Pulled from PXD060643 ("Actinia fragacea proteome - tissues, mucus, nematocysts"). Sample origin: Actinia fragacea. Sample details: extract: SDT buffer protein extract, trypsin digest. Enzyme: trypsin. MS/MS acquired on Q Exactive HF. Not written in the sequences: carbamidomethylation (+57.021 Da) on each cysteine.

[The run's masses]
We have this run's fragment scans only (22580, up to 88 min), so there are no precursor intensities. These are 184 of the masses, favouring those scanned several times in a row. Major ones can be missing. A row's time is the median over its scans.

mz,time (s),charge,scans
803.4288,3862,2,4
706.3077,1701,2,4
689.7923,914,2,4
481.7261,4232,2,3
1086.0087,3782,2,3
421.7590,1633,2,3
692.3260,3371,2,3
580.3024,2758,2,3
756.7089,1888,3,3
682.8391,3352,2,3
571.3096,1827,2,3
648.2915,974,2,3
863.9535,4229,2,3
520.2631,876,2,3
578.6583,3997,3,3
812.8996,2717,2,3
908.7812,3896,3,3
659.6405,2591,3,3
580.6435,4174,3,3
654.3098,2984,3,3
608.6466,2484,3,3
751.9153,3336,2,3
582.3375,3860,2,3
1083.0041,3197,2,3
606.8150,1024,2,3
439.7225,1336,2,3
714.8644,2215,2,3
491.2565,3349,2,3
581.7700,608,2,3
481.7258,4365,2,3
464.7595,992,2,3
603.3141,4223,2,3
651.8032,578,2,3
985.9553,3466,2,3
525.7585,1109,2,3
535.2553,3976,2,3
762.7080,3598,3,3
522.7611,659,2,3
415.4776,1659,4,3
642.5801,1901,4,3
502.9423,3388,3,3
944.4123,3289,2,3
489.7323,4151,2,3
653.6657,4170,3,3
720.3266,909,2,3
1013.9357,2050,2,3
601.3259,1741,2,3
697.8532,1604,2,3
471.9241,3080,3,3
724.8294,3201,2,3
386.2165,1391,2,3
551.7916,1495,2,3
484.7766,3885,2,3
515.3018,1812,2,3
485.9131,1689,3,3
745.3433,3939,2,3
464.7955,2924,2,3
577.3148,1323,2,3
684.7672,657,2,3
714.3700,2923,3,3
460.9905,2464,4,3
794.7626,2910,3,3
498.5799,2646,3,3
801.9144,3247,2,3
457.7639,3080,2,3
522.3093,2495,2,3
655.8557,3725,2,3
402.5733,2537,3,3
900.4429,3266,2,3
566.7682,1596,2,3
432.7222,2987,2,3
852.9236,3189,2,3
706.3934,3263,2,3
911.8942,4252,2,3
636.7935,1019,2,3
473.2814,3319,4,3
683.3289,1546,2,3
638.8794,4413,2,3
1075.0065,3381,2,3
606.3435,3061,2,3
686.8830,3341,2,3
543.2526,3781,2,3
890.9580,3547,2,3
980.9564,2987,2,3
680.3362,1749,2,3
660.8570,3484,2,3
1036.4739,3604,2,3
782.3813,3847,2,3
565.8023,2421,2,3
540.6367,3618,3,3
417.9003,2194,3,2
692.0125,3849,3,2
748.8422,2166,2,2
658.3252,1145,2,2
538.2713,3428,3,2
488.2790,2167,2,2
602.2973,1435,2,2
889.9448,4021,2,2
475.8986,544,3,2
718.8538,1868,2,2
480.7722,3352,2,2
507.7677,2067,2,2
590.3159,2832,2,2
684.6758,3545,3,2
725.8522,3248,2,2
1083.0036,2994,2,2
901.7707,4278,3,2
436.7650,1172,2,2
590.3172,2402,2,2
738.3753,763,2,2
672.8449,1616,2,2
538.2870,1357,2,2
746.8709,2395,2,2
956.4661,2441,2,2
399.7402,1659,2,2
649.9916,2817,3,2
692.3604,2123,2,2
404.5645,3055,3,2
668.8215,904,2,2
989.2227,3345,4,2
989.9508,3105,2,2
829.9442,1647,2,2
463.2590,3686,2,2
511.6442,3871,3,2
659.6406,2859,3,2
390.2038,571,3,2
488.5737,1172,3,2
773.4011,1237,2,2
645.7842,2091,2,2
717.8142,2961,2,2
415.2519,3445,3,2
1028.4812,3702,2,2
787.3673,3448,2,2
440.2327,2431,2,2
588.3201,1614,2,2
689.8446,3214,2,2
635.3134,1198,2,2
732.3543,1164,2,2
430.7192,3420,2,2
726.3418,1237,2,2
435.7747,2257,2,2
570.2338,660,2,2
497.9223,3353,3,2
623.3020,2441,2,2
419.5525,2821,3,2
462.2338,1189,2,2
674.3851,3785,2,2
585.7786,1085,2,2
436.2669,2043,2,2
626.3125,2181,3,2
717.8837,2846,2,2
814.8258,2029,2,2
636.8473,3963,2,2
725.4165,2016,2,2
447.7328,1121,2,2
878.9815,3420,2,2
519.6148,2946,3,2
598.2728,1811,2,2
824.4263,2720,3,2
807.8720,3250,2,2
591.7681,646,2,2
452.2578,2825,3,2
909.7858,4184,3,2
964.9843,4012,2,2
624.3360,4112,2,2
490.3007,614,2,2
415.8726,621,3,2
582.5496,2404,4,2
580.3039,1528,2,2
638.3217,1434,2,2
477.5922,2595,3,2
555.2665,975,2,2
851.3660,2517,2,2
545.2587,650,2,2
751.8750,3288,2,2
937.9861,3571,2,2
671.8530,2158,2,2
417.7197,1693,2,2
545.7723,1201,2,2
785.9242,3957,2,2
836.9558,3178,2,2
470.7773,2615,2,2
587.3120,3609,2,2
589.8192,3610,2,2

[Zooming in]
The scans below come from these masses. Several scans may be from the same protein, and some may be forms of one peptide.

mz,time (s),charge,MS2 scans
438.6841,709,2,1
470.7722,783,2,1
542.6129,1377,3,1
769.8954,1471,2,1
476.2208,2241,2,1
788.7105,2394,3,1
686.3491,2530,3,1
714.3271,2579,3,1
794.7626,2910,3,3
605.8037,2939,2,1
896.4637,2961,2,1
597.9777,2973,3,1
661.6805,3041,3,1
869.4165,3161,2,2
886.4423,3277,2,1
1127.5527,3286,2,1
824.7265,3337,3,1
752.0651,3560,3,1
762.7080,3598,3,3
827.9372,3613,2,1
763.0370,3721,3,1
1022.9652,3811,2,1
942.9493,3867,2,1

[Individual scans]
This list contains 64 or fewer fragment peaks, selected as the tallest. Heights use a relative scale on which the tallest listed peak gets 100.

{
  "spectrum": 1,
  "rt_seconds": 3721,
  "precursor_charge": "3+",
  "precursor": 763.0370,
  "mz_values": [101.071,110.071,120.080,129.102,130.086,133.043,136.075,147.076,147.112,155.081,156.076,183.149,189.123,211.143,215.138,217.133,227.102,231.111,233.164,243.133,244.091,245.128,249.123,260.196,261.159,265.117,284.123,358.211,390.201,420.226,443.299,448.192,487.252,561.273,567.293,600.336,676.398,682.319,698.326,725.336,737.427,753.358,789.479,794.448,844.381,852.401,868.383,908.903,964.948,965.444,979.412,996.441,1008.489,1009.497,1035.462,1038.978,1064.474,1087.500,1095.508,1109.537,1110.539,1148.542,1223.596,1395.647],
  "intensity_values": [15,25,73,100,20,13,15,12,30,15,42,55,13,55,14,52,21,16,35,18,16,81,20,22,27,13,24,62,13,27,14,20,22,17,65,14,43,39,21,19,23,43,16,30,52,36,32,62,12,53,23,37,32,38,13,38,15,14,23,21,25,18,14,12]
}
Proposed sequence: LPFIEYEGDKVQDAN(deam)FCIK
Confidence in the match: 99%
Labelled peaks: y1 147.112, y2 260.196, y3 420.226, y4 567.293, y5 682.319, y6 753.358, y7 868.383, y8 996.441, y9 1095.508, y10 1223.596, y12 1395.647, y12^2 698.326, y14^2 844.381, y15^2 908.903, y16^2 965.444, y17^2 1038.978, y18^2 1087.500, y18^3 725.336, b2 211.143, b3 358.211, b5 600.336, y1-18 129.102, y1-17 130.086, y8-17 979.412, a2 183.149, int. IE-28 215.138, int. PF-28 217.133, int. FI-28 233.164, int. IE 243.133, int. QD 244.091, int. PF 245.128, int. FI 261.159, int. FIE 390.201, int. PFIE 487.252, immonium Q 101.071, immonium F 120.080, immonium C(cam) 133.043, immonium Y 136.075

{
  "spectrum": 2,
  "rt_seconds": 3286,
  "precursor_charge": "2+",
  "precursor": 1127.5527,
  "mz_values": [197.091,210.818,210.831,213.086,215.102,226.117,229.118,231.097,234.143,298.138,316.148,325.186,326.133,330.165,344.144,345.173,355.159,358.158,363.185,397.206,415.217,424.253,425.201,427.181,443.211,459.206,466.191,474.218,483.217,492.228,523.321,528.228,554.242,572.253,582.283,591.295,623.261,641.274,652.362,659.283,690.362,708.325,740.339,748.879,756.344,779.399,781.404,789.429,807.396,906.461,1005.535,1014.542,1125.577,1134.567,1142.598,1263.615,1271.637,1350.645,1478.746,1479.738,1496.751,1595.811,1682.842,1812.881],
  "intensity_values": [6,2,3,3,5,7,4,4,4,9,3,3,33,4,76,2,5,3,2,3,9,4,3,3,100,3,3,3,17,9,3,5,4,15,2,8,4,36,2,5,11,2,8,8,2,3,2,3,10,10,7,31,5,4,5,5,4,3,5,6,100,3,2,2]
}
Proposed sequence: (ac)-ATEVESVPQEQPQVVVEESK
Confidence in the match: 99%
Labelled peaks: y2 234.143, y3 363.185, y4 492.228, y5 591.295, y6 690.362, y7 789.429, y9 1014.542, y10 1142.598, y11 1271.637, y13 1496.751, y13^2 748.879, y14 1595.811, y15 1682.842, b2 215.102, b3 344.144, b4 443.211, b5 572.253, b6 659.283, y3-18 345.173, y4-18 474.218, y10-17 1125.577, y13-18 1478.746, b2-18 197.091, b3-18 326.133, b4-18 425.201, b5-18 554.242, b6-18 641.274, b7-18 740.339, a3 316.148, a4 415.217, int. TE-18 213.086, int. PQ 226.117, int. EV 229.118, int. TE 231.097, int. VPQ 325.186, int. TEV 330.165, int. PQE 355.159, int. EVE 358.158, int. PQVV 424.253, int. TEVE 459.206, int. PQEQ 483.217, int. PQVVV 523.321, int. PQVVVE 652.362, int. PQEQPQ 708.325, y13-18 iso1 1479.738

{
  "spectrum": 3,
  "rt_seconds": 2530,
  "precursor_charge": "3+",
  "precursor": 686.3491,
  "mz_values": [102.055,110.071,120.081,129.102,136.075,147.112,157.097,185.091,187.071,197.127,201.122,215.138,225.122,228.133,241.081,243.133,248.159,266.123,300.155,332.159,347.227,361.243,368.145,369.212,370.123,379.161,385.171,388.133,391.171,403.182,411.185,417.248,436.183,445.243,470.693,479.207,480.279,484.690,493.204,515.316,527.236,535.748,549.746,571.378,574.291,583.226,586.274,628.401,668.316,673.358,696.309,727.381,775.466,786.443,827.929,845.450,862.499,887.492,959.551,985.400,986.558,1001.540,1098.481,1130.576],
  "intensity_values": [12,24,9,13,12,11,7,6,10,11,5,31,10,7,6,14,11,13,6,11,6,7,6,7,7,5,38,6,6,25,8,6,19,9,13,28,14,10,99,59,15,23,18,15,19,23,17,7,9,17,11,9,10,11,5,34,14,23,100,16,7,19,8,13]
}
Proposed sequence: HQHPPCNNIPSFLPASLK
Confidence in the match: 99%
Labelled peaks: y1 147.112, y3 347.227, y5 515.316, y6 628.401, y7 775.466, y8 862.499, y9 959.551, y9^2 480.279, y15^2 827.929, b2 266.123, b3 403.182, b6^2 379.161, b7^2 436.183, b8 985.400, b8^2 493.204, b9 1098.481, b9^2 549.746, y1-18 129.102, y4-17^2 201.122, b3-18 385.171, b8-17^2 484.690, int. PS-28 157.097, int. PS 185.091, int. NI 228.133, int. PSF 332.159, int. LPAS 369.212, int. IPSF 445.243, int. PPCNN 583.226, int. PPCNNI 696.309, immonium H 110.071, immonium F 120.081

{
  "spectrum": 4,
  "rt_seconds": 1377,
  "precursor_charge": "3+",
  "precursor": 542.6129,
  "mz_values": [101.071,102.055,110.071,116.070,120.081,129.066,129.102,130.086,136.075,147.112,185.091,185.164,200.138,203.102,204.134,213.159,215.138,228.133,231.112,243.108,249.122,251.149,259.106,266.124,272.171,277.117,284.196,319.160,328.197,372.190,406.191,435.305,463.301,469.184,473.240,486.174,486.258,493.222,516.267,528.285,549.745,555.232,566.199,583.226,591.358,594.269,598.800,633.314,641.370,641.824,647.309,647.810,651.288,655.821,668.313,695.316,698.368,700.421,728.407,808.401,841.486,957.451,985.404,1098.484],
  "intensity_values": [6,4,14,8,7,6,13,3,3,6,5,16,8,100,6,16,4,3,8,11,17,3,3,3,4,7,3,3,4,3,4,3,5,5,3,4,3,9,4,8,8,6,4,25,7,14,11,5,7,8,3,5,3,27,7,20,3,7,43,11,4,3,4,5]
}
Proposed sequence: VILHQHPPCNNIPS
Confidence in the match: 99%
Labelled peaks: y2 203.102, b2 213.159, b4 463.301, b5 591.358, b10^2 598.800, b11^2 655.821, y2-18 185.091, b11-17^2 647.309, a2 185.164, a4 435.305, int. NI-28 200.138, int. NI 228.133, int. LH 251.149, int. HQ 266.124, int. PPCN 469.184, int. PCNN 486.174, int. LHQH 516.267, int. PPCNN 583.226, immonium Q 101.071, immonium H 110.071

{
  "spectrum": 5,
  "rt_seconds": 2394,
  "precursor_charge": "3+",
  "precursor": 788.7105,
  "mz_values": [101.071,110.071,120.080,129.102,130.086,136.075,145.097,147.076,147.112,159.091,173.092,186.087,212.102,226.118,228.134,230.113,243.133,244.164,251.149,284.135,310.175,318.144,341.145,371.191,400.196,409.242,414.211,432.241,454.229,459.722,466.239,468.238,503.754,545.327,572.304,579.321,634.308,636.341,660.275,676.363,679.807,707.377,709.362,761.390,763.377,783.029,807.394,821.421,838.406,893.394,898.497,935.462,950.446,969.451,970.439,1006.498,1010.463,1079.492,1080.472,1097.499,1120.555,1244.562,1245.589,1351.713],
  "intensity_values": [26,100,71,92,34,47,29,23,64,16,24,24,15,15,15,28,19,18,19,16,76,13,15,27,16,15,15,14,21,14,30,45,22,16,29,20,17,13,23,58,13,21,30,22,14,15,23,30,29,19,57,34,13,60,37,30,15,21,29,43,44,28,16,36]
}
Proposed sequence: TAGVHLGANNANFQMEHYVYK
Confidence in the match: 99%
Labelled peaks: y1 147.112, y2 310.175, y3 409.242, y4 572.304, y5 709.362, y6 838.406, y7 969.451, y8 1097.499, y9 1244.562, y10^2 679.807, y15^2 893.394, b2 173.092, b3 230.113, b5 466.239, b6 579.321, b7 636.341, b8 707.377, b9 821.421, b10 935.462, b10^2 468.238, b11 1006.498, b11^2 503.754, b12 1120.555, b13^2 634.308, y1-18 129.102, y1-17 130.086, y2-17^2 147.076, y8-18 1079.492, y8-17 1080.472, b3-18 212.102, b10-17^2 459.722, a2 145.097, p-17^3 783.029, int. AN 186.087, int. AGV 228.134, int. HL 251.149, int. HYV 400.196, immonium Q 101.071, immonium H 110.071, immonium F 120.080, immonium Y 136.075

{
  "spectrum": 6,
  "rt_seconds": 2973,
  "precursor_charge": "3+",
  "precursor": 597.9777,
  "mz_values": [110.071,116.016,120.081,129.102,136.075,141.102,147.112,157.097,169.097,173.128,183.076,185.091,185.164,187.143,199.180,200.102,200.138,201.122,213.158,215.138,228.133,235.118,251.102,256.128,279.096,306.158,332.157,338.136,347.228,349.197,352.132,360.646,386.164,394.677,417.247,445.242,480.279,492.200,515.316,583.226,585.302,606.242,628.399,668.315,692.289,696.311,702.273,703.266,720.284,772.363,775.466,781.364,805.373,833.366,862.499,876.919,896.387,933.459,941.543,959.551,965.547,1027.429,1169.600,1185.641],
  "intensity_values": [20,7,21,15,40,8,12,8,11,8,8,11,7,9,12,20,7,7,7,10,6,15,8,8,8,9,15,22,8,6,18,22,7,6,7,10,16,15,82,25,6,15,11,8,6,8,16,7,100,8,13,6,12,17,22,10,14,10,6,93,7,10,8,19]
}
Relative to scan 3, the neutral mass is about 265.11 Da lighter. The peaks in common include scan 3's y1, y3, y5, y6, y7, y8, y9 and y9^2. Moved by the same mass, divided by the ion's charge: that scan's b8 to 720.284 (b6 here), b8^2 to 360.646 (b6^2 here), b9 to 833.366 (b7 here).
Proposed sequence: HPPCNNIPSFLPASLK
Confidence in the match: 99%
Labelled peaks: y1 147.112, y3 347.228, y5 515.316, y6 628.399, y7 775.466, y8 862.499, y9 959.551, y9^2 480.279, b2 235.118, b4 492.200, b5 606.242, b6 720.284, b6^2 360.646, b7 833.366, y1-18 129.102, y4-17^2 201.122, y9-18 941.543, b6-18 702.273, b6-17^2 352.132, a6 692.289, a7 805.373, int. PA-28 141.102, int. PS-28 157.097, int. PA 169.097, int. PS 185.091, int. NI-28 200.138, int. NI 228.133, int. PAS 256.128, int. PSF 332.157, int. IPSF 445.242, int. PPCNN 583.226, int. PPCNNI 696.311, immonium H 110.071, immonium F 120.081

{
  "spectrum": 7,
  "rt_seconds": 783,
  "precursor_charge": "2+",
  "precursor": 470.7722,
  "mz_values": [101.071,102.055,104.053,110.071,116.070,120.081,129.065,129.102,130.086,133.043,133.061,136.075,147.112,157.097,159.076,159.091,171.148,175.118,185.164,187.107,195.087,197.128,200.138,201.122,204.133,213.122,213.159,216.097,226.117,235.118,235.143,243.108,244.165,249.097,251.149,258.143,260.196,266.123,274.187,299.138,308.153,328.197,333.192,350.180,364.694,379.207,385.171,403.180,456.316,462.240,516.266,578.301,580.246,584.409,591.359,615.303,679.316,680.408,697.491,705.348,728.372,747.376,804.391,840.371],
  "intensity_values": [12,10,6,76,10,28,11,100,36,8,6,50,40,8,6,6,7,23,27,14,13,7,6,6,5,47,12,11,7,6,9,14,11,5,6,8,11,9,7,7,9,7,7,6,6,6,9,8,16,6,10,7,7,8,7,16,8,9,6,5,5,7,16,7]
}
Proposed sequence: VILHQHPP
Confidence in the match: 95%
Labelled peaks: y1 116.070, y2 213.122, y3 350.180, y5 615.303, y5^2 308.153, y6^2 364.694, b2 213.159, b5 591.359, a2 185.164, int. LHQ 379.207, int. HQH 403.180, int. LHQH 516.266, immonium Q 101.071, immonium H 110.071

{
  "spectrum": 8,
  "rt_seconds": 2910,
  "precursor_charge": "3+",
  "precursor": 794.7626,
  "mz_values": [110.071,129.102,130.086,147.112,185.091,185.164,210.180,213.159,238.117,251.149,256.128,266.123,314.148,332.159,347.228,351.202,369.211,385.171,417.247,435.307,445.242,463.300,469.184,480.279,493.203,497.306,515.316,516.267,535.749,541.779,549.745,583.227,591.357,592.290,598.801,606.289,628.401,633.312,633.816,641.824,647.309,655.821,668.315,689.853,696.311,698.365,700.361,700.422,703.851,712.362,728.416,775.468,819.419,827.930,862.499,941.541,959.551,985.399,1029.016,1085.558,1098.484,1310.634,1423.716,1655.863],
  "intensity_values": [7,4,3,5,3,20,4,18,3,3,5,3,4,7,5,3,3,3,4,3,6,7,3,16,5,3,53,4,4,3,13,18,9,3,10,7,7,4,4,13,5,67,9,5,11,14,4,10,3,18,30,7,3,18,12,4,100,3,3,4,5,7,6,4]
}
Against scan 3, the neutral mass is about 325.24 Da heavier. Recurring here: scan 3's y3, y5, y6, y7, y8, y9, y9^2 and y15^2. Shifted by that mass, divided by the ion's charge: scan 3's b2 to 591.357 (b5 here), b3 to 728.416 (b6 here), b6^2 to 541.779 (b9^2 here), b7^2 to 598.801 (b10^2 here), b8 to 1310.634 (b11 here).
Proposed sequence: VILHQHPPCNNIPSFLPASLK
Confidence in the match: 99%
Labelled peaks: y1 147.112, y3 347.228, y5 515.316, y6 628.401, y7 775.468, y8 862.499, y9 959.551, y9^2 480.279, y15^2 827.930, y18^2 1029.016, y19^2 1085.558, b2 213.159, b4 463.300, b5 591.357, b6 728.416, b9^2 541.779, b10^2 598.801, b11 1310.634, b11^2 655.821, b12 1423.716, b12^2 712.362, y1-18 129.102, y1-17 130.086, y5-18 497.306, y9-18 941.541, y15-17^2 819.419, b11-17^2 647.309, b12-17^2 703.851, a2 185.164, a4 435.307, a6 700.422, int. PS 185.091, int. PAS-18 238.117, int. LH 251.149, int. PAS 256.128, int. HQ 266.123, int. PSF-18 314.148, int. PSF 332.159, int. LPAS 369.211, int. IPSF 445.242, int. PPCN 469.184, int. LHQH 516.267, int. PPCNN 583.227, int. PPCNNI 696.311, immonium H 110.071

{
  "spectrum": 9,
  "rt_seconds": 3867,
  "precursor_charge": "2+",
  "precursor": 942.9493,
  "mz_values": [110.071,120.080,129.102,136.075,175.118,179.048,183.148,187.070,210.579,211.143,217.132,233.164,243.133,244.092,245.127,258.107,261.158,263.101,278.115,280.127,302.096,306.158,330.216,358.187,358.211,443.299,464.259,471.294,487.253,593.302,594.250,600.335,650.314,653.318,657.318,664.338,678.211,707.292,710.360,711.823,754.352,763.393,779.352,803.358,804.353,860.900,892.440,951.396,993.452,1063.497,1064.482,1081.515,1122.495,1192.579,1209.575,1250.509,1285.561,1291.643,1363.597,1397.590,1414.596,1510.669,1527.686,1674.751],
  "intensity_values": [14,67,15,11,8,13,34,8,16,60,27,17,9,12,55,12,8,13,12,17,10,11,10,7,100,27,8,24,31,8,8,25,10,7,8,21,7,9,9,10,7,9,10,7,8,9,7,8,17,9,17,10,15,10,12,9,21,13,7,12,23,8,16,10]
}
Against scan 1, this peptide measures about 402.21 Da lighter. Shared peaks include scan 1's b2, b3 and b5. Moved by the same mass: that scan's y8 to 594.250 (y5 here), y12 to 993.452 (y9 here).
Proposed sequence: LPFIEYEGDKVQDANF
Confidence in the match: 90%
Labelled peaks: y2 280.127, y5 594.250, y9 993.452, y10 1122.495, y11 1285.561, y12 1414.596, y13 1527.686, y14 1674.751, b2 211.143, b3 358.211, b4 471.294, b5 600.335, b6 763.393, b7 892.440, b9 1064.482, b10 1192.579, b11 1291.643, b12^2 710.360, y2-17 263.101, y12-17 1397.590, y13-17 1510.669, a2 183.148, a3 330.216, a4 443.299, int. EG 187.070, int. PF-28 217.132, int. FI-28 233.164, int. IE 243.133, int. QD 244.092, int. PF 245.127, int. FI 261.158, int. EGD 302.096, int. PFIE 487.253, int. PFIEY 650.314, int. PFIEYE 779.352, immonium F 120.080, immonium Y 136.075

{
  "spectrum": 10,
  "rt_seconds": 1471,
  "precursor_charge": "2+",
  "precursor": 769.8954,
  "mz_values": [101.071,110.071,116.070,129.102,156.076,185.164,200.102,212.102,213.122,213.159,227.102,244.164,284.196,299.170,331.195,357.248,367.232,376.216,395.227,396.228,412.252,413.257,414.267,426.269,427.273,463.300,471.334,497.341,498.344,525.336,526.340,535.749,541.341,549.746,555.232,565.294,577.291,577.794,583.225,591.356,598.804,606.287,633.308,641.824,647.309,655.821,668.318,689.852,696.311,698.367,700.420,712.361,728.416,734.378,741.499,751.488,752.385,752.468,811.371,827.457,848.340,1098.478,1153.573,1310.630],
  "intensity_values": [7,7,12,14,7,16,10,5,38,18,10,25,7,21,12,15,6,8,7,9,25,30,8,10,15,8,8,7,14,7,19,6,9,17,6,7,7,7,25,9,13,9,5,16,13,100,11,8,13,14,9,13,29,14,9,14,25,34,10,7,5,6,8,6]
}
Against scan 4, the neutral mass is about 87.04 Da lighter. Shared peaks include that scan's b2, b4, b5, b10^2 and b11^2.
Proposed sequence: VILHQHPPCNNIP
Confidence in the match: 99%
Labelled peaks: y1 116.070, y7 811.371, b2 213.159, b4 463.300, b5 591.356, b6 728.416, b10^2 598.804, b11 1310.630, b11^2 655.821, b12^2 712.361, b11-17^2 647.309, a2 185.164, a6 700.420, int. PPCNN 583.225, int. PPCNNI 696.311, immonium Q 101.071, immonium H 110.071

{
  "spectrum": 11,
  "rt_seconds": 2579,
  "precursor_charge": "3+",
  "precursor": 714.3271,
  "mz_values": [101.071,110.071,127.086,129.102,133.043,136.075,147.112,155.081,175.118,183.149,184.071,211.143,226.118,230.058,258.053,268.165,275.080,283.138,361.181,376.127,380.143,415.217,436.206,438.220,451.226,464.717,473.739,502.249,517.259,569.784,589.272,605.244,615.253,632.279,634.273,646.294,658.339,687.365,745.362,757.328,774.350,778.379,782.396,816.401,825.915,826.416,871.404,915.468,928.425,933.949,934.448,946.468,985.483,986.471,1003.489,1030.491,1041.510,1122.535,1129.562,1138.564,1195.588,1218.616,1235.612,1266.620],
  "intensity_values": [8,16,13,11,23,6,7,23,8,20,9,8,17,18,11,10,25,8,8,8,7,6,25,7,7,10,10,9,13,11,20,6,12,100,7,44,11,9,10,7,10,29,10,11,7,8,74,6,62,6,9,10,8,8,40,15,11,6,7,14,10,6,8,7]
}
Proposed sequence: CNTDSPLSHVDVAIPCNNK
Confidence in the match: 99%
Labelled peaks: y1 147.112, y5 632.279, y6 745.362, y7 816.401, y8 915.468, y9 1030.491, y10 1129.562, y11 1266.620, y14^2 782.396, y15^2 825.915, y17^2 933.949, b2 275.080, b3 376.127, y1-18 129.102, y5-17 615.253, b2-17 258.053, b11-17^2 605.244, a1 133.043, int. HVDV 451.226, immonium H 110.071, y15^2 iso1 826.416, y17^2 iso1 934.448

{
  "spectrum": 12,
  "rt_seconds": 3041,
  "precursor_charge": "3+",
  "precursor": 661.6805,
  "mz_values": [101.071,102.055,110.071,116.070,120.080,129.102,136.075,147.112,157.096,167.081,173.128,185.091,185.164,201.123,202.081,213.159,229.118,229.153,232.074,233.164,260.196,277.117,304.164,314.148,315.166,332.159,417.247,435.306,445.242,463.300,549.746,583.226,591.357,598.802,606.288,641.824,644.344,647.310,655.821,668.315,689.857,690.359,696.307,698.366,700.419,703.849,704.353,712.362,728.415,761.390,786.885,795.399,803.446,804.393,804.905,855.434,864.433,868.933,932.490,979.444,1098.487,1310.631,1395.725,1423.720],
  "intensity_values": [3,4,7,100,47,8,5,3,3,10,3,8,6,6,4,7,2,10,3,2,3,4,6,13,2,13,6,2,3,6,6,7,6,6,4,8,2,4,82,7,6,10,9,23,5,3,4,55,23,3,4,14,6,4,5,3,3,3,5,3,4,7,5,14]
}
Relative to scan 4, this peptide measures about 357.20 Da heavier. Recurring here: scan 4's b2, b4, b5, b10^2 and b11^2.
Proposed sequence: VILHQHPPCNNIPSFLP
Confidence in the match: 99%
Labelled peaks: y1 116.070, y2 229.153, b2 213.159, b4 463.300, b5 591.357, b6 728.415, b10^2 598.802, b11 1310.631, b11^2 655.821, b12 1423.720, b12^2 712.362, y4-18 445.242, b11-17^2 647.310, b12-17^2 703.849, b14-18^2 795.399, b15-18^2 868.933, a2 185.164, a4 435.306, a6 700.419, a12 1395.725, int. PS-28 157.096, int. PS-18 167.081, int. PS 185.091, int. PSF-18 314.148, int. PSF 332.159, int. PPCNN 583.226, int. PPCNNI 696.307, immonium Q 101.071, immonium H 110.071, immonium F 120.080, b12-17^2 iso1 704.353

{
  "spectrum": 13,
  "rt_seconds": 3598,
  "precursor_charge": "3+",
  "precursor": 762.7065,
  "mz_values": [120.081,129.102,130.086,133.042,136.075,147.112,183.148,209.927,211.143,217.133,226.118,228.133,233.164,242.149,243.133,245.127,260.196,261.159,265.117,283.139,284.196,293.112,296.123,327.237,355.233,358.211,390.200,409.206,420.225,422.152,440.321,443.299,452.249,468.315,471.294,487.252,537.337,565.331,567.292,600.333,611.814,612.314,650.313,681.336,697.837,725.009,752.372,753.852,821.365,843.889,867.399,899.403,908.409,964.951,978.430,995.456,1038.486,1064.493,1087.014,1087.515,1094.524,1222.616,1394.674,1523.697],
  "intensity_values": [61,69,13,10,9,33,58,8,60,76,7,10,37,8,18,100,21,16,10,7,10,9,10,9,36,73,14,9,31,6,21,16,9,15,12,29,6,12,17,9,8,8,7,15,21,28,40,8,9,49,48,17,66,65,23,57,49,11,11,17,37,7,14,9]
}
Against scan 1, this peptide measures about 0.99 Da lighter. Shared peaks include that scan's b2, b3, b5, y1, y2, y3 and y4. Shifted by that mass: scan 1's y5 to 681.336, y6 to 752.372, y7 to 867.399, y8 to 995.456, y9 to 1094.524.
Proposed sequence: LPFIEYEGDKVQDANFCIK
Confidence in the match: 99%
Labelled peaks: y1 147.112, y2 260.196, y3 420.225, y4 567.292, y5 681.336, y6 752.372, y7 867.399, y8 995.456, y9 1094.524, y10 1222.616, y10^2 611.814, y12 1394.674, y12^2 697.837, y13 1523.697, y14^2 843.889, y15^2 908.409, y16^2 964.951, y17^2 1038.486, y18^2 1087.014, y18^3 725.009, b2 211.143, b3 358.211, b4 471.294, b5 600.333, b9 1064.493, y1-18 129.102, y1-17 130.086, y8-17 978.430, y13-17^2 753.852, y15-18^2 899.403, a2 183.148, a4 443.299, int. PF-28 217.133, int. VQ 228.133, int. FI-28 233.164, int. IE 243.133, int. PF 245.127, int. FI 261.159, int. EY-28 265.117, int. EY 293.112, int. FIE 390.200, int. EYE 422.152, int. PFIE 487.252, int. PFIEY 650.313, immonium F 120.081, immonium C(cam) 133.042, immonium Y 136.075, y10^2 iso1 612.314, y18^2 iso1 1087.515

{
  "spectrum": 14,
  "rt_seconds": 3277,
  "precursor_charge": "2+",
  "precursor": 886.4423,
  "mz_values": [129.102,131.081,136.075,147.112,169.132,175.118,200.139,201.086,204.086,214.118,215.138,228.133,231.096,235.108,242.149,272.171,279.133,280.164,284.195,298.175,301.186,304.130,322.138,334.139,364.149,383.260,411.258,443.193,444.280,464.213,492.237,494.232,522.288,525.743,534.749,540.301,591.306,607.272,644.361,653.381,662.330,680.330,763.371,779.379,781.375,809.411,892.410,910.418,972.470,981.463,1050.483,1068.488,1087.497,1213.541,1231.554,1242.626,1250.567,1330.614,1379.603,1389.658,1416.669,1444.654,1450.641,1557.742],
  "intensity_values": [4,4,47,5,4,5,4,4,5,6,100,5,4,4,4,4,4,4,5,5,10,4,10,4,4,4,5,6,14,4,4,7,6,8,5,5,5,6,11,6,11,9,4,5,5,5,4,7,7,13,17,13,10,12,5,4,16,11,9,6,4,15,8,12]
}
Proposed sequence: IDHQSVTEASYVNIPV
Confidence in the match: 99%
Labelled peaks: y2 215.138, b4 494.232, b6 680.330, b7 781.375, b8 910.418, b9 981.463, b10 1068.488, b10^2 534.749, b11 1231.554, b12 1330.614, b13 1444.654, b14 1557.742, b14^2 779.379, y13-17 1389.658, b6-18 662.330, b7-18 763.371, b8-18 892.410, b10-18 1050.483, b10-18^2 525.743, b11-18 1213.541, b11-18^2 607.272, a13 1416.669, int. NI-28 200.139, int. EA 201.086, int. VN 214.118, int. NI 228.133, int. TE 231.096, int. ASY-18 304.130, int. ASY 322.138, int. SYVN 464.213, immonium Y 136.075

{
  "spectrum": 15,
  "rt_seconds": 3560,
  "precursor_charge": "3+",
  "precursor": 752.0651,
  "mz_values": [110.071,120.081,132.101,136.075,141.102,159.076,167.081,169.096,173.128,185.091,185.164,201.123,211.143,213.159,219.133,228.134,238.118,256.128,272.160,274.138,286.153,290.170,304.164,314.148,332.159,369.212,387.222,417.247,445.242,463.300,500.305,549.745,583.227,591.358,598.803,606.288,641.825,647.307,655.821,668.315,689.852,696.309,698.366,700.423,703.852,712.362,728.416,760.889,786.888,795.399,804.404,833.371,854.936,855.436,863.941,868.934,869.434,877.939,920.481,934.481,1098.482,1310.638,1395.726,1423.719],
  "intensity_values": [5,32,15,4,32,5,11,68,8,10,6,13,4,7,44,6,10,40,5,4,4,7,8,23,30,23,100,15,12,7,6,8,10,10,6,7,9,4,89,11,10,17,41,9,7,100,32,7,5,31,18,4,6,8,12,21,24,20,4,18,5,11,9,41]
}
Compared with scan 8, the neutral mass is about 128.09 Da lighter. Shared peaks include scan 8's b4, b5, b6, b10^2, b11, b11^2, b12 and b12^2. Shifted by that mass: that scan's y3 to 219.133 (y2 here), y5 to 387.222 (y4 here), y6 to 500.305 (y5 here).
Proposed sequence: VILHQHPPCNNIPSFLPASL
Confidence in the match: 99%
Labelled peaks: y1 132.101, y2 219.133, y3 290.170, y4 387.222, y5 500.305, b2 213.159, b4 463.300, b5 591.358, b6 728.416, b10^2 598.803, b11 1310.638, b11^2 655.821, b12 1423.719, b12^2 712.362, b13^2 760.889, b14^2 804.404, b15^2 877.939, b16^2 934.481, y2-18 201.123, y3-18 272.160, y4-18 369.212, b11-17^2 647.307, b12-17^2 703.852, b14-18^2 795.399, b15-18^2 868.934, b15-17^2 869.434, a2 185.164, a6 700.423, a12 1395.726, int. PA-28 141.102, int. AS 159.076, int. PS-18 167.081, int. PA 169.096, int. PS 185.091, int. IP 211.143, int. NI 228.134, int. PAS-18 238.118, int. PAS 256.128, int. PSF-18 314.148, int. PSF 332.159, int. IPSF 445.242, int. PPCNN 583.227, int. PPCNNI 696.309, immonium H 110.071, immonium F 120.081

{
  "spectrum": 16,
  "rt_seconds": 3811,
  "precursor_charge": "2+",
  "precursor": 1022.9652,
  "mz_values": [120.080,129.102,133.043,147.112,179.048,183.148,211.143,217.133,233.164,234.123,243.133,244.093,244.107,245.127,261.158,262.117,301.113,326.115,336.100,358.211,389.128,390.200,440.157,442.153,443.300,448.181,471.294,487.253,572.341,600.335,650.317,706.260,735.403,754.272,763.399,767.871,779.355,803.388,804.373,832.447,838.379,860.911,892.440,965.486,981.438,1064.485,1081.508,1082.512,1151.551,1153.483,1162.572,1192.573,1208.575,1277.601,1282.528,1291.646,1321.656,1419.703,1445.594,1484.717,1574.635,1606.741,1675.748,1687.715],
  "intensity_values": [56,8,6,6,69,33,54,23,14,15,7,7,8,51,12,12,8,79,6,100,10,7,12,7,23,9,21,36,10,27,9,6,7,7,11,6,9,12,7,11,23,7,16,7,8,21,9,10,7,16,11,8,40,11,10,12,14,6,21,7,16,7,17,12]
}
Relative to scan 9, the neutral mass is about 160.03 Da heavier. The peaks in common include scan 9's b3, b4, b5, b6, b7, b9, b10 and b11. Shifted by that mass: that scan's y2 to 440.157 (y3 here), y5 to 754.272 (y6 here), y9 to 1153.483 (y10 here), y10 to 1282.528 (y11 here), y11 to 1445.594 (y12 here).
Proposed sequence: LPFIEYEGDKVQDANFC
Confidence in the match: 99%
Labelled peaks: y1 179.048, y2 326.115, y3 440.157, y6 754.272, y8 981.438, y10 1153.483, y11 1282.528, y12 1445.594, y13 1574.635, y14 1687.715, b2 211.143, b3 358.211, b4 471.294, b5 600.335, b6 763.399, b7 892.440, b9 1064.485, b10 1192.573, b11 1291.646, b12 1419.703, b13^2 767.871, b14^2 803.388, a2 183.148, a4 443.300, a5 572.341, a6 735.403, int. PF-28 217.133, int. FI-28 233.164, int. NF-28 234.123, int. IE 243.133, int. QD 244.093, int. PF 245.127, int. FI 261.158, int. NF 262.117, int. DAN 301.113, int. FIE 390.200, int. DANF 448.181, int. PFIE 487.253, int. PFIEY 650.317, int. PFIEYE 779.355, immonium F 120.080, immonium C(cam) 133.043

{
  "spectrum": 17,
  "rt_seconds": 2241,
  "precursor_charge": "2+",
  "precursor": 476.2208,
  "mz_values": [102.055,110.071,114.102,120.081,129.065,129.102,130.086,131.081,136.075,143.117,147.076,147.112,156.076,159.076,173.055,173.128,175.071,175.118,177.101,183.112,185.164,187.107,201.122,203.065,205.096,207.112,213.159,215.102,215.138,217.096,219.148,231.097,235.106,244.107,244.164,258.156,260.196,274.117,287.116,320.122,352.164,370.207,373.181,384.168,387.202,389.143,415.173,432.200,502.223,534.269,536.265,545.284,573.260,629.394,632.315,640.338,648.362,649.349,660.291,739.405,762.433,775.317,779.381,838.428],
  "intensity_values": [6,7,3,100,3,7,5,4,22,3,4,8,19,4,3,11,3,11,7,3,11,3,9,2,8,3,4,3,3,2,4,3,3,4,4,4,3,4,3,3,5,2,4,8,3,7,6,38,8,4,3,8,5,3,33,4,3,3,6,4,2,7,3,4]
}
Proposed sequence: DGFSIPCR
Confidence in the match: 95%
Labelled peaks: y1 175.118, y3 432.200, y4 545.284, y5 632.315, y6 779.381, b2 173.055, b3 320.122, y3-17 415.173, b4-18 389.143, b5-18 502.223, int. SI-28 173.128, int. GF-28 177.101, int. SI-18 183.112, int. SI 201.122, int. GF 205.096, int. FS-28 207.112, int. FS-18 217.096, int. FS 235.106, immonium F 120.081

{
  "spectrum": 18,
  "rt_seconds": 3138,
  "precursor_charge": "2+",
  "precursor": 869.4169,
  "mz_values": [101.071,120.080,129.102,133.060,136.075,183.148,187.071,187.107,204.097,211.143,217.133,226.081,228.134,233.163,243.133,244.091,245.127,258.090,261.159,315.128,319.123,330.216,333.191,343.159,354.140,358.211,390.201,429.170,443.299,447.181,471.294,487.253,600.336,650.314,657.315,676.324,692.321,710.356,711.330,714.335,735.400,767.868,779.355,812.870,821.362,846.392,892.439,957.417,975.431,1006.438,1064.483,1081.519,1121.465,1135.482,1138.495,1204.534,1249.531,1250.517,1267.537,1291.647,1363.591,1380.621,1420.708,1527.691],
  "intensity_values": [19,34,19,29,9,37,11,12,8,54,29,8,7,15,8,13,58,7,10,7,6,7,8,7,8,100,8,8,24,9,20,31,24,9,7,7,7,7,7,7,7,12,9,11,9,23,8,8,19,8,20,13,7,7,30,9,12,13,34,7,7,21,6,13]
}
Compared with scan 9, the neutral mass is about 147.06 Da lighter. The peaks in common include that scan's b2, b3, b4, b5, b7, b9, b11 and b12^2. Shifted by that mass: that scan's y2 to 133.060 (y1 here), y5 to 447.181 (y4 here), y9 to 846.392 (y8 here), y10 to 975.431 (y9 here), y11 to 1138.495 (y10 here).
Proposed sequence: LPFIEYEGDKVQDAN
Confidence in the match: 99%
Labelled peaks: y1 133.060, y2 204.097, y3 319.123, y4 447.181, y8 846.392, y9 975.431, y10 1138.495, y11 1267.537, y12 1380.621, y13 1527.691, y14^2 812.870, b2 211.143, b3 358.211, b4 471.294, b5 600.336, b7 892.439, b9 1064.483, b11 1291.647, b12^2 710.356, b13^2 767.868, y2-17 187.071, y4-18 429.170, y6-17 657.315, y9-18 957.417, y10-17 1121.465, y11-18 1249.531, y11-17 1250.517, y12-17 1363.591, a2 183.148, a3 330.216, a4 443.299, int. PF-28 217.133, int. VQ 228.134, int. FI-28 233.163, int. IE 243.133, int. QD 244.091, int. PF 245.127, int. FI 261.159, int. QDA 315.128, int. VQD 343.159, int. FIE 390.201, int. PFIE 487.253, int. PFIEY 650.314, int. PFIEYE 779.355, immonium Q 101.071, immonium F 120.080, immonium Y 136.075

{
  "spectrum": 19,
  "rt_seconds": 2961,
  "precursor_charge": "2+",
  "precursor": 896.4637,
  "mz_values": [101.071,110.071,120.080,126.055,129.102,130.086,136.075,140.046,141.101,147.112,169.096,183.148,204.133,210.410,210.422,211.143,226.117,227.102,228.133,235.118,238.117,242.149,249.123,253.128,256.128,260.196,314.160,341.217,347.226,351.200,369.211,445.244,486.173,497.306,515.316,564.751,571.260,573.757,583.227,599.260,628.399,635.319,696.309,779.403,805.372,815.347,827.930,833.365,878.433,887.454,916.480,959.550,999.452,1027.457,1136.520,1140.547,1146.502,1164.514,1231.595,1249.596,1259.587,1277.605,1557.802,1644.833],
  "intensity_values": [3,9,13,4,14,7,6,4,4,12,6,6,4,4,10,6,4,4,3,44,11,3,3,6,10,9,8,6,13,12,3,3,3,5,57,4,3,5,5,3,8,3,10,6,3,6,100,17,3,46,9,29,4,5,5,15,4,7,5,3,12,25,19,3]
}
Same neutral mass as scan 6, in a different charge state and at about the same time. Shared peaks include scan 6's b2, b7, y1, y3, y5, y6 and y9.
Proposed sequence: HPPCNNIPSFLPASLK
Confidence in the match: 99%
Labelled peaks: y1 147.112, y2 260.196, y3 347.226, y5 515.316, y6 628.399, y9 959.550, y14 1557.802, y14^2 779.403, y15^2 827.930, b2 235.118, b7 833.365, b10 1164.514, b11 1277.605, y1-18 129.102, y1-17 130.086, y5-18 497.306, b3-18 314.160, b10-18 1146.502, b10-18^2 573.757, b11-18 1259.587, a7 805.372, a10 1136.520, p-18^2 887.454, int. PA-28 141.101, int. PA 169.096, int. IP-28 183.148, int. IP 211.143, int. NI 228.133, int. PAS-18 238.117, int. PAS 256.128, int. LPAS 369.211, int. IPSF 445.244, int. PCNN 486.173, int. PPCNN 583.227, int. PCNNI 599.260, int. PPCNNI 696.309, immonium H 110.071, immonium F 120.080

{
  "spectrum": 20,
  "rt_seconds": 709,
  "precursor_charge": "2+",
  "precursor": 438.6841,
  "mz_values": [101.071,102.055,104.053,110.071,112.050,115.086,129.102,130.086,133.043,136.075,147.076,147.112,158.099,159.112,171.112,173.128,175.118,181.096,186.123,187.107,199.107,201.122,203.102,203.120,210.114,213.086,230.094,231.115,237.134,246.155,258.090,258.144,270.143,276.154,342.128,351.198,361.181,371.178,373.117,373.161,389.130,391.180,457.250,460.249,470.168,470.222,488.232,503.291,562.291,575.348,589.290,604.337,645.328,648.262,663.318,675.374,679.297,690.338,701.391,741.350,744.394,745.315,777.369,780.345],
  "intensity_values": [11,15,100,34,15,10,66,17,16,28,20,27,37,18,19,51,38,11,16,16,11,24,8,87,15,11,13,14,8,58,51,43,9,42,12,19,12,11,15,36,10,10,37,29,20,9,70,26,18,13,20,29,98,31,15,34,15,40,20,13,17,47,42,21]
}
Proposed sequence: MPCPDEK
Confidence in the match: 99%
Labelled peaks: y1 147.112, y2 276.154, y3 391.180, y4 488.232, y5 648.262, y6 745.315, y6^2 373.161, b3 389.130, y1-18 129.102, y1-17 130.086, y2-18 258.144, y4-18 470.222, int. PDE 342.128, int. CPD 373.117, int. PCPD 470.168, immonium E 102.055, immonium M 104.053, immonium C(cam) 133.043

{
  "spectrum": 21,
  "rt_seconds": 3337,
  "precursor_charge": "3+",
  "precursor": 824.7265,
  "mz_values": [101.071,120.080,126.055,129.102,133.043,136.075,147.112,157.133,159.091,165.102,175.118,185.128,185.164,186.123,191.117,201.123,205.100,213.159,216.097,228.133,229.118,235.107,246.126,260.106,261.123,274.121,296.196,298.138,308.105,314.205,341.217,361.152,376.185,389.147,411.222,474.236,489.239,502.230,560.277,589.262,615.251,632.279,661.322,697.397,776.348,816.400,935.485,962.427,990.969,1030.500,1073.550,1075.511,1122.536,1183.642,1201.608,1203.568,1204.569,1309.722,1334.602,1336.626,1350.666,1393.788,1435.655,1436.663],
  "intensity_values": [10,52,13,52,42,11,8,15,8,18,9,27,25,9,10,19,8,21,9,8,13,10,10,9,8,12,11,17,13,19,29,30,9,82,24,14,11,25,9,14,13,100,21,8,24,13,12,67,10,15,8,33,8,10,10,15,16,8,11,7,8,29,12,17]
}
Relative to scan 11, this peptide measures about 331.20 Da heavier. The peaks in common include scan 11's y1, y5, y7 and y9.
Proposed sequence: IAFCNTDSPLSHVDVAIPCNNK
Confidence in the match: 90%
Labelled peaks: y1 147.112, y5 632.279, y7 816.400, y9 1030.500, y18^2 990.969, b2 185.128, y1-18 129.102, y5-17 615.251, y12-17 1336.626, a2 157.133, immonium F 120.080, immonium C(cam) 133.043

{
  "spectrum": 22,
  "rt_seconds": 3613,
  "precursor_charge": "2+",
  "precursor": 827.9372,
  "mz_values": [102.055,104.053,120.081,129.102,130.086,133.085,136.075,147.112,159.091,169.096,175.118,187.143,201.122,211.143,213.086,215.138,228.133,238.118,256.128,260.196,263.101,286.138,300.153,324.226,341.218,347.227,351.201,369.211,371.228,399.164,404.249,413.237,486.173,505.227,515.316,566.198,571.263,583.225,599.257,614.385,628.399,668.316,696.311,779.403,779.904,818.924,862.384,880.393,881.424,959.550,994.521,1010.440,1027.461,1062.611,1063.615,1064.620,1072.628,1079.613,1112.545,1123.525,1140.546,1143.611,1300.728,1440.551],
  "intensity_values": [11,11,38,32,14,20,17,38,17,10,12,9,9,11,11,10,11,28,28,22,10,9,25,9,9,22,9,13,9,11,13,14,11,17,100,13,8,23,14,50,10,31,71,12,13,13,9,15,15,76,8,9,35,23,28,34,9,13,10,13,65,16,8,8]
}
Relative to scan 6, the neutral mass is about 137.05 Da lighter. The peaks in common include that scan's y1, y3, y5, y6 and y9. Moved by the same mass: that scan's b6 to 583.225 (b5 here), b7 to 696.311 (b6 here).
Proposed sequence: PPCNNIPSFLPASLK
Confidence in the match: 99%
Labelled peaks: y1 147.112, y2 260.196, y3 347.227, y5 515.316, y6 628.399, y9 959.550, y10 1072.628, y12 1300.728, y14^2 779.403, b5 583.225, b6 696.311, b8 880.393, b9 1027.461, b10 1140.546, y1-18 129.102, y1-17 130.086, b5-17 566.198, b8-18 862.384, b9-17 1010.440, b10-17 1123.525, a6 668.316, a10 1112.545, p-18^2 818.924, int. PA 169.096, int. SL 201.122, int. IP 211.143, int. NI 228.133, int. PAS-18 238.118, int. PAS 256.128, int. LPAS 369.211, int. PCNN 486.173, int. PCNNI 599.257, immonium F 120.081, y14^2 iso1 779.904

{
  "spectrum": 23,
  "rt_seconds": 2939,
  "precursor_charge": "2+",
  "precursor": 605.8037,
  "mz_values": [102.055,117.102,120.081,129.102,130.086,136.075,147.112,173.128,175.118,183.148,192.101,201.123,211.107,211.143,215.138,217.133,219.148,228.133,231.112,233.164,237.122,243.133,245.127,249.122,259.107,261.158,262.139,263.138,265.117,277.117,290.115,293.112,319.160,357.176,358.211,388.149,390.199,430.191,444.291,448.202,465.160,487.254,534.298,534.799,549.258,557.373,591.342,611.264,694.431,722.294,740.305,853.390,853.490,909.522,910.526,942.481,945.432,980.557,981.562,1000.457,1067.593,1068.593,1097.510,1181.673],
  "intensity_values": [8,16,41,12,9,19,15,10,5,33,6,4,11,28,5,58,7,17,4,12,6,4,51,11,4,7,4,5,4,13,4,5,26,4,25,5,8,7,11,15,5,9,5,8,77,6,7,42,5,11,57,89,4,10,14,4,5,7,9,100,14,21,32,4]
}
Relative to scan 18, this peptide measures about 527.23 Da lighter. Recurring here: that scan's b2 and b3. Moved by the same mass: that scan's y8 to 319.160 (y3 here), y9 to 448.202 (y4 here), y10 to 611.264 (y5 here), y11 to 740.305 (y6 here), y12 to 853.390 (y7 here).
Proposed sequence: LPFIEYEGDK
Confidence in the match: 99%
Labelled peaks: y1 147.112, y2 262.139, y3 319.160, y4 448.202, y5 611.264, y6 740.305, y7 853.390, y8 1000.457, y9 1097.510, y9^2 549.258, b2 211.143, b3 358.211, y1-18 129.102, y1-17 130.086, y4-18 430.191, y6-18 722.294, a2 183.148, int. IE-28 215.138, int. PF-28 217.133, int. FI-28 233.164, int. IE 243.133, int. PF 245.127, int. FI 261.158, int. EY-28 265.117, int. EY 293.112, int. FIE 390.199, int. YEGD 465.160, int. PFIE 487.254, immonium E 102.055, immonium F 120.081, immonium Y 136.075

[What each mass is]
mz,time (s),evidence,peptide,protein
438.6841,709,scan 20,MPCPDEK,Uncharacterized protein LOC116300186 (A0A6P8I8H0)
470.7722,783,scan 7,VILHQHPP,Failed axon connections homolog (A0A6P8HM51)
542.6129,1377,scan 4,VILHQHPPCNNIPS,Failed axon connections homolog (A0A6P8HM51)
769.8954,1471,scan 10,VILHQHPPCNNIP,Failed axon connections homolog (A0A6P8HM51)
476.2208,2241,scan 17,DGFSIPCR,Uncharacterized protein LOC116300186 (A0A6P8I8H0)
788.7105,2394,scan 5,TAGVHLGANNANFQMEHYVYK,Small ribosomal subunit protein uS2 (A0A6P8HMW0)
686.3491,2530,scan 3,HQHPPCNNIPSFLPASLK,Failed axon connections homolog (A0A6P8HM51)
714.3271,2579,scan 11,CNTDSPLSHVDVAIPCNNK,Small ribosomal subunit protein uS2 (A0A6P8HMW0)
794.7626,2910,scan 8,VILHQHPPCNNIPSFLPASLK,Failed axon connections homolog (A0A6P8HM51)
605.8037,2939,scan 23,LPFIEYEGDK,Failed axon connections homolog (A0A6P8HM51)
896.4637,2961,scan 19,HPPCNNIPSFLPASLK,Failed axon connections homolog (A0A6P8HM51)
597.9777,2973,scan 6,HPPCNNIPSFLPASLK,Failed axon connections homolog (A0A6P8HM51)
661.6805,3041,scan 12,VILHQHPPCNNIPSFLP,Failed axon connections homolog (A0A6P8HM51)
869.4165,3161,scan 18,LPFIEYEGDKVQDAN,Failed axon connections homolog (A0A6P8HM51)
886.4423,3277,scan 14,IDHQSVTEASYVNIPV,Small ribosomal subunit protein uS2 (A0A6P8HMW0)
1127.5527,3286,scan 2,(ac)-ATEVESVPQEQPQVVVEESK,Failed axon connections homolog (A0A6P8HM51)
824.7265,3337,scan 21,IAFCNTDSPLSHVDVAIPCNNK,Small ribosomal subunit protein uS2 (A0A6P8HMW0)
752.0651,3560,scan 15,VILHQHPPCNNIPSFLPASL,Failed axon connections homolog (A0A6P8HM51)
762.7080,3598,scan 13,LPFIEYEGDKVQDANFCIK,Failed axon connections homolog (A0A6P8HM51)
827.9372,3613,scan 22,PPCNNIPSFLPASLK,Failed axon connections homolog (A0A6P8HM51)
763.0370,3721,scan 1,LPFIEYEGDKVQDAN(deam)FCIK,Failed axon connections homolog (A0A6P8HM51)
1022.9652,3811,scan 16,LPFIEYEGDKVQDANFC,Failed axon connections homolog (A0A6P8HM51)
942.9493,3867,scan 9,LPFIEYEGDKVQDANF,Failed axon connections homolog (A0A6P8HM51)

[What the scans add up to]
- Scans 1, 2, 3, 4, 6, 7, 8, 9, 10, 12, 13, 15, 16, 18, 19, 22 and 23: 15 peptides of Failed axon connections homolog (LOC116292858, A0A6P8HM51, Actinia tenebrosa). These scans cover residues 2-21, 66-86 and 113-131 of its 402 residues.
- Scans 5, 11, 14 and 21: 4 peptides of Small ribosomal subunit protein uS2 (LOC116294281, A0A6P8HMW0, Actinia tenebrosa). These scans cover residues 20-40 and 129-166 of its 323 residues.
- Scans 17 and 20: 2 peptides of Uncharacterized protein LOC116300186 (LOC116300186, A0A6P8I8H0, Actinia tenebrosa). These scans cover residues 514-521 and 610-616 of its 626 residues.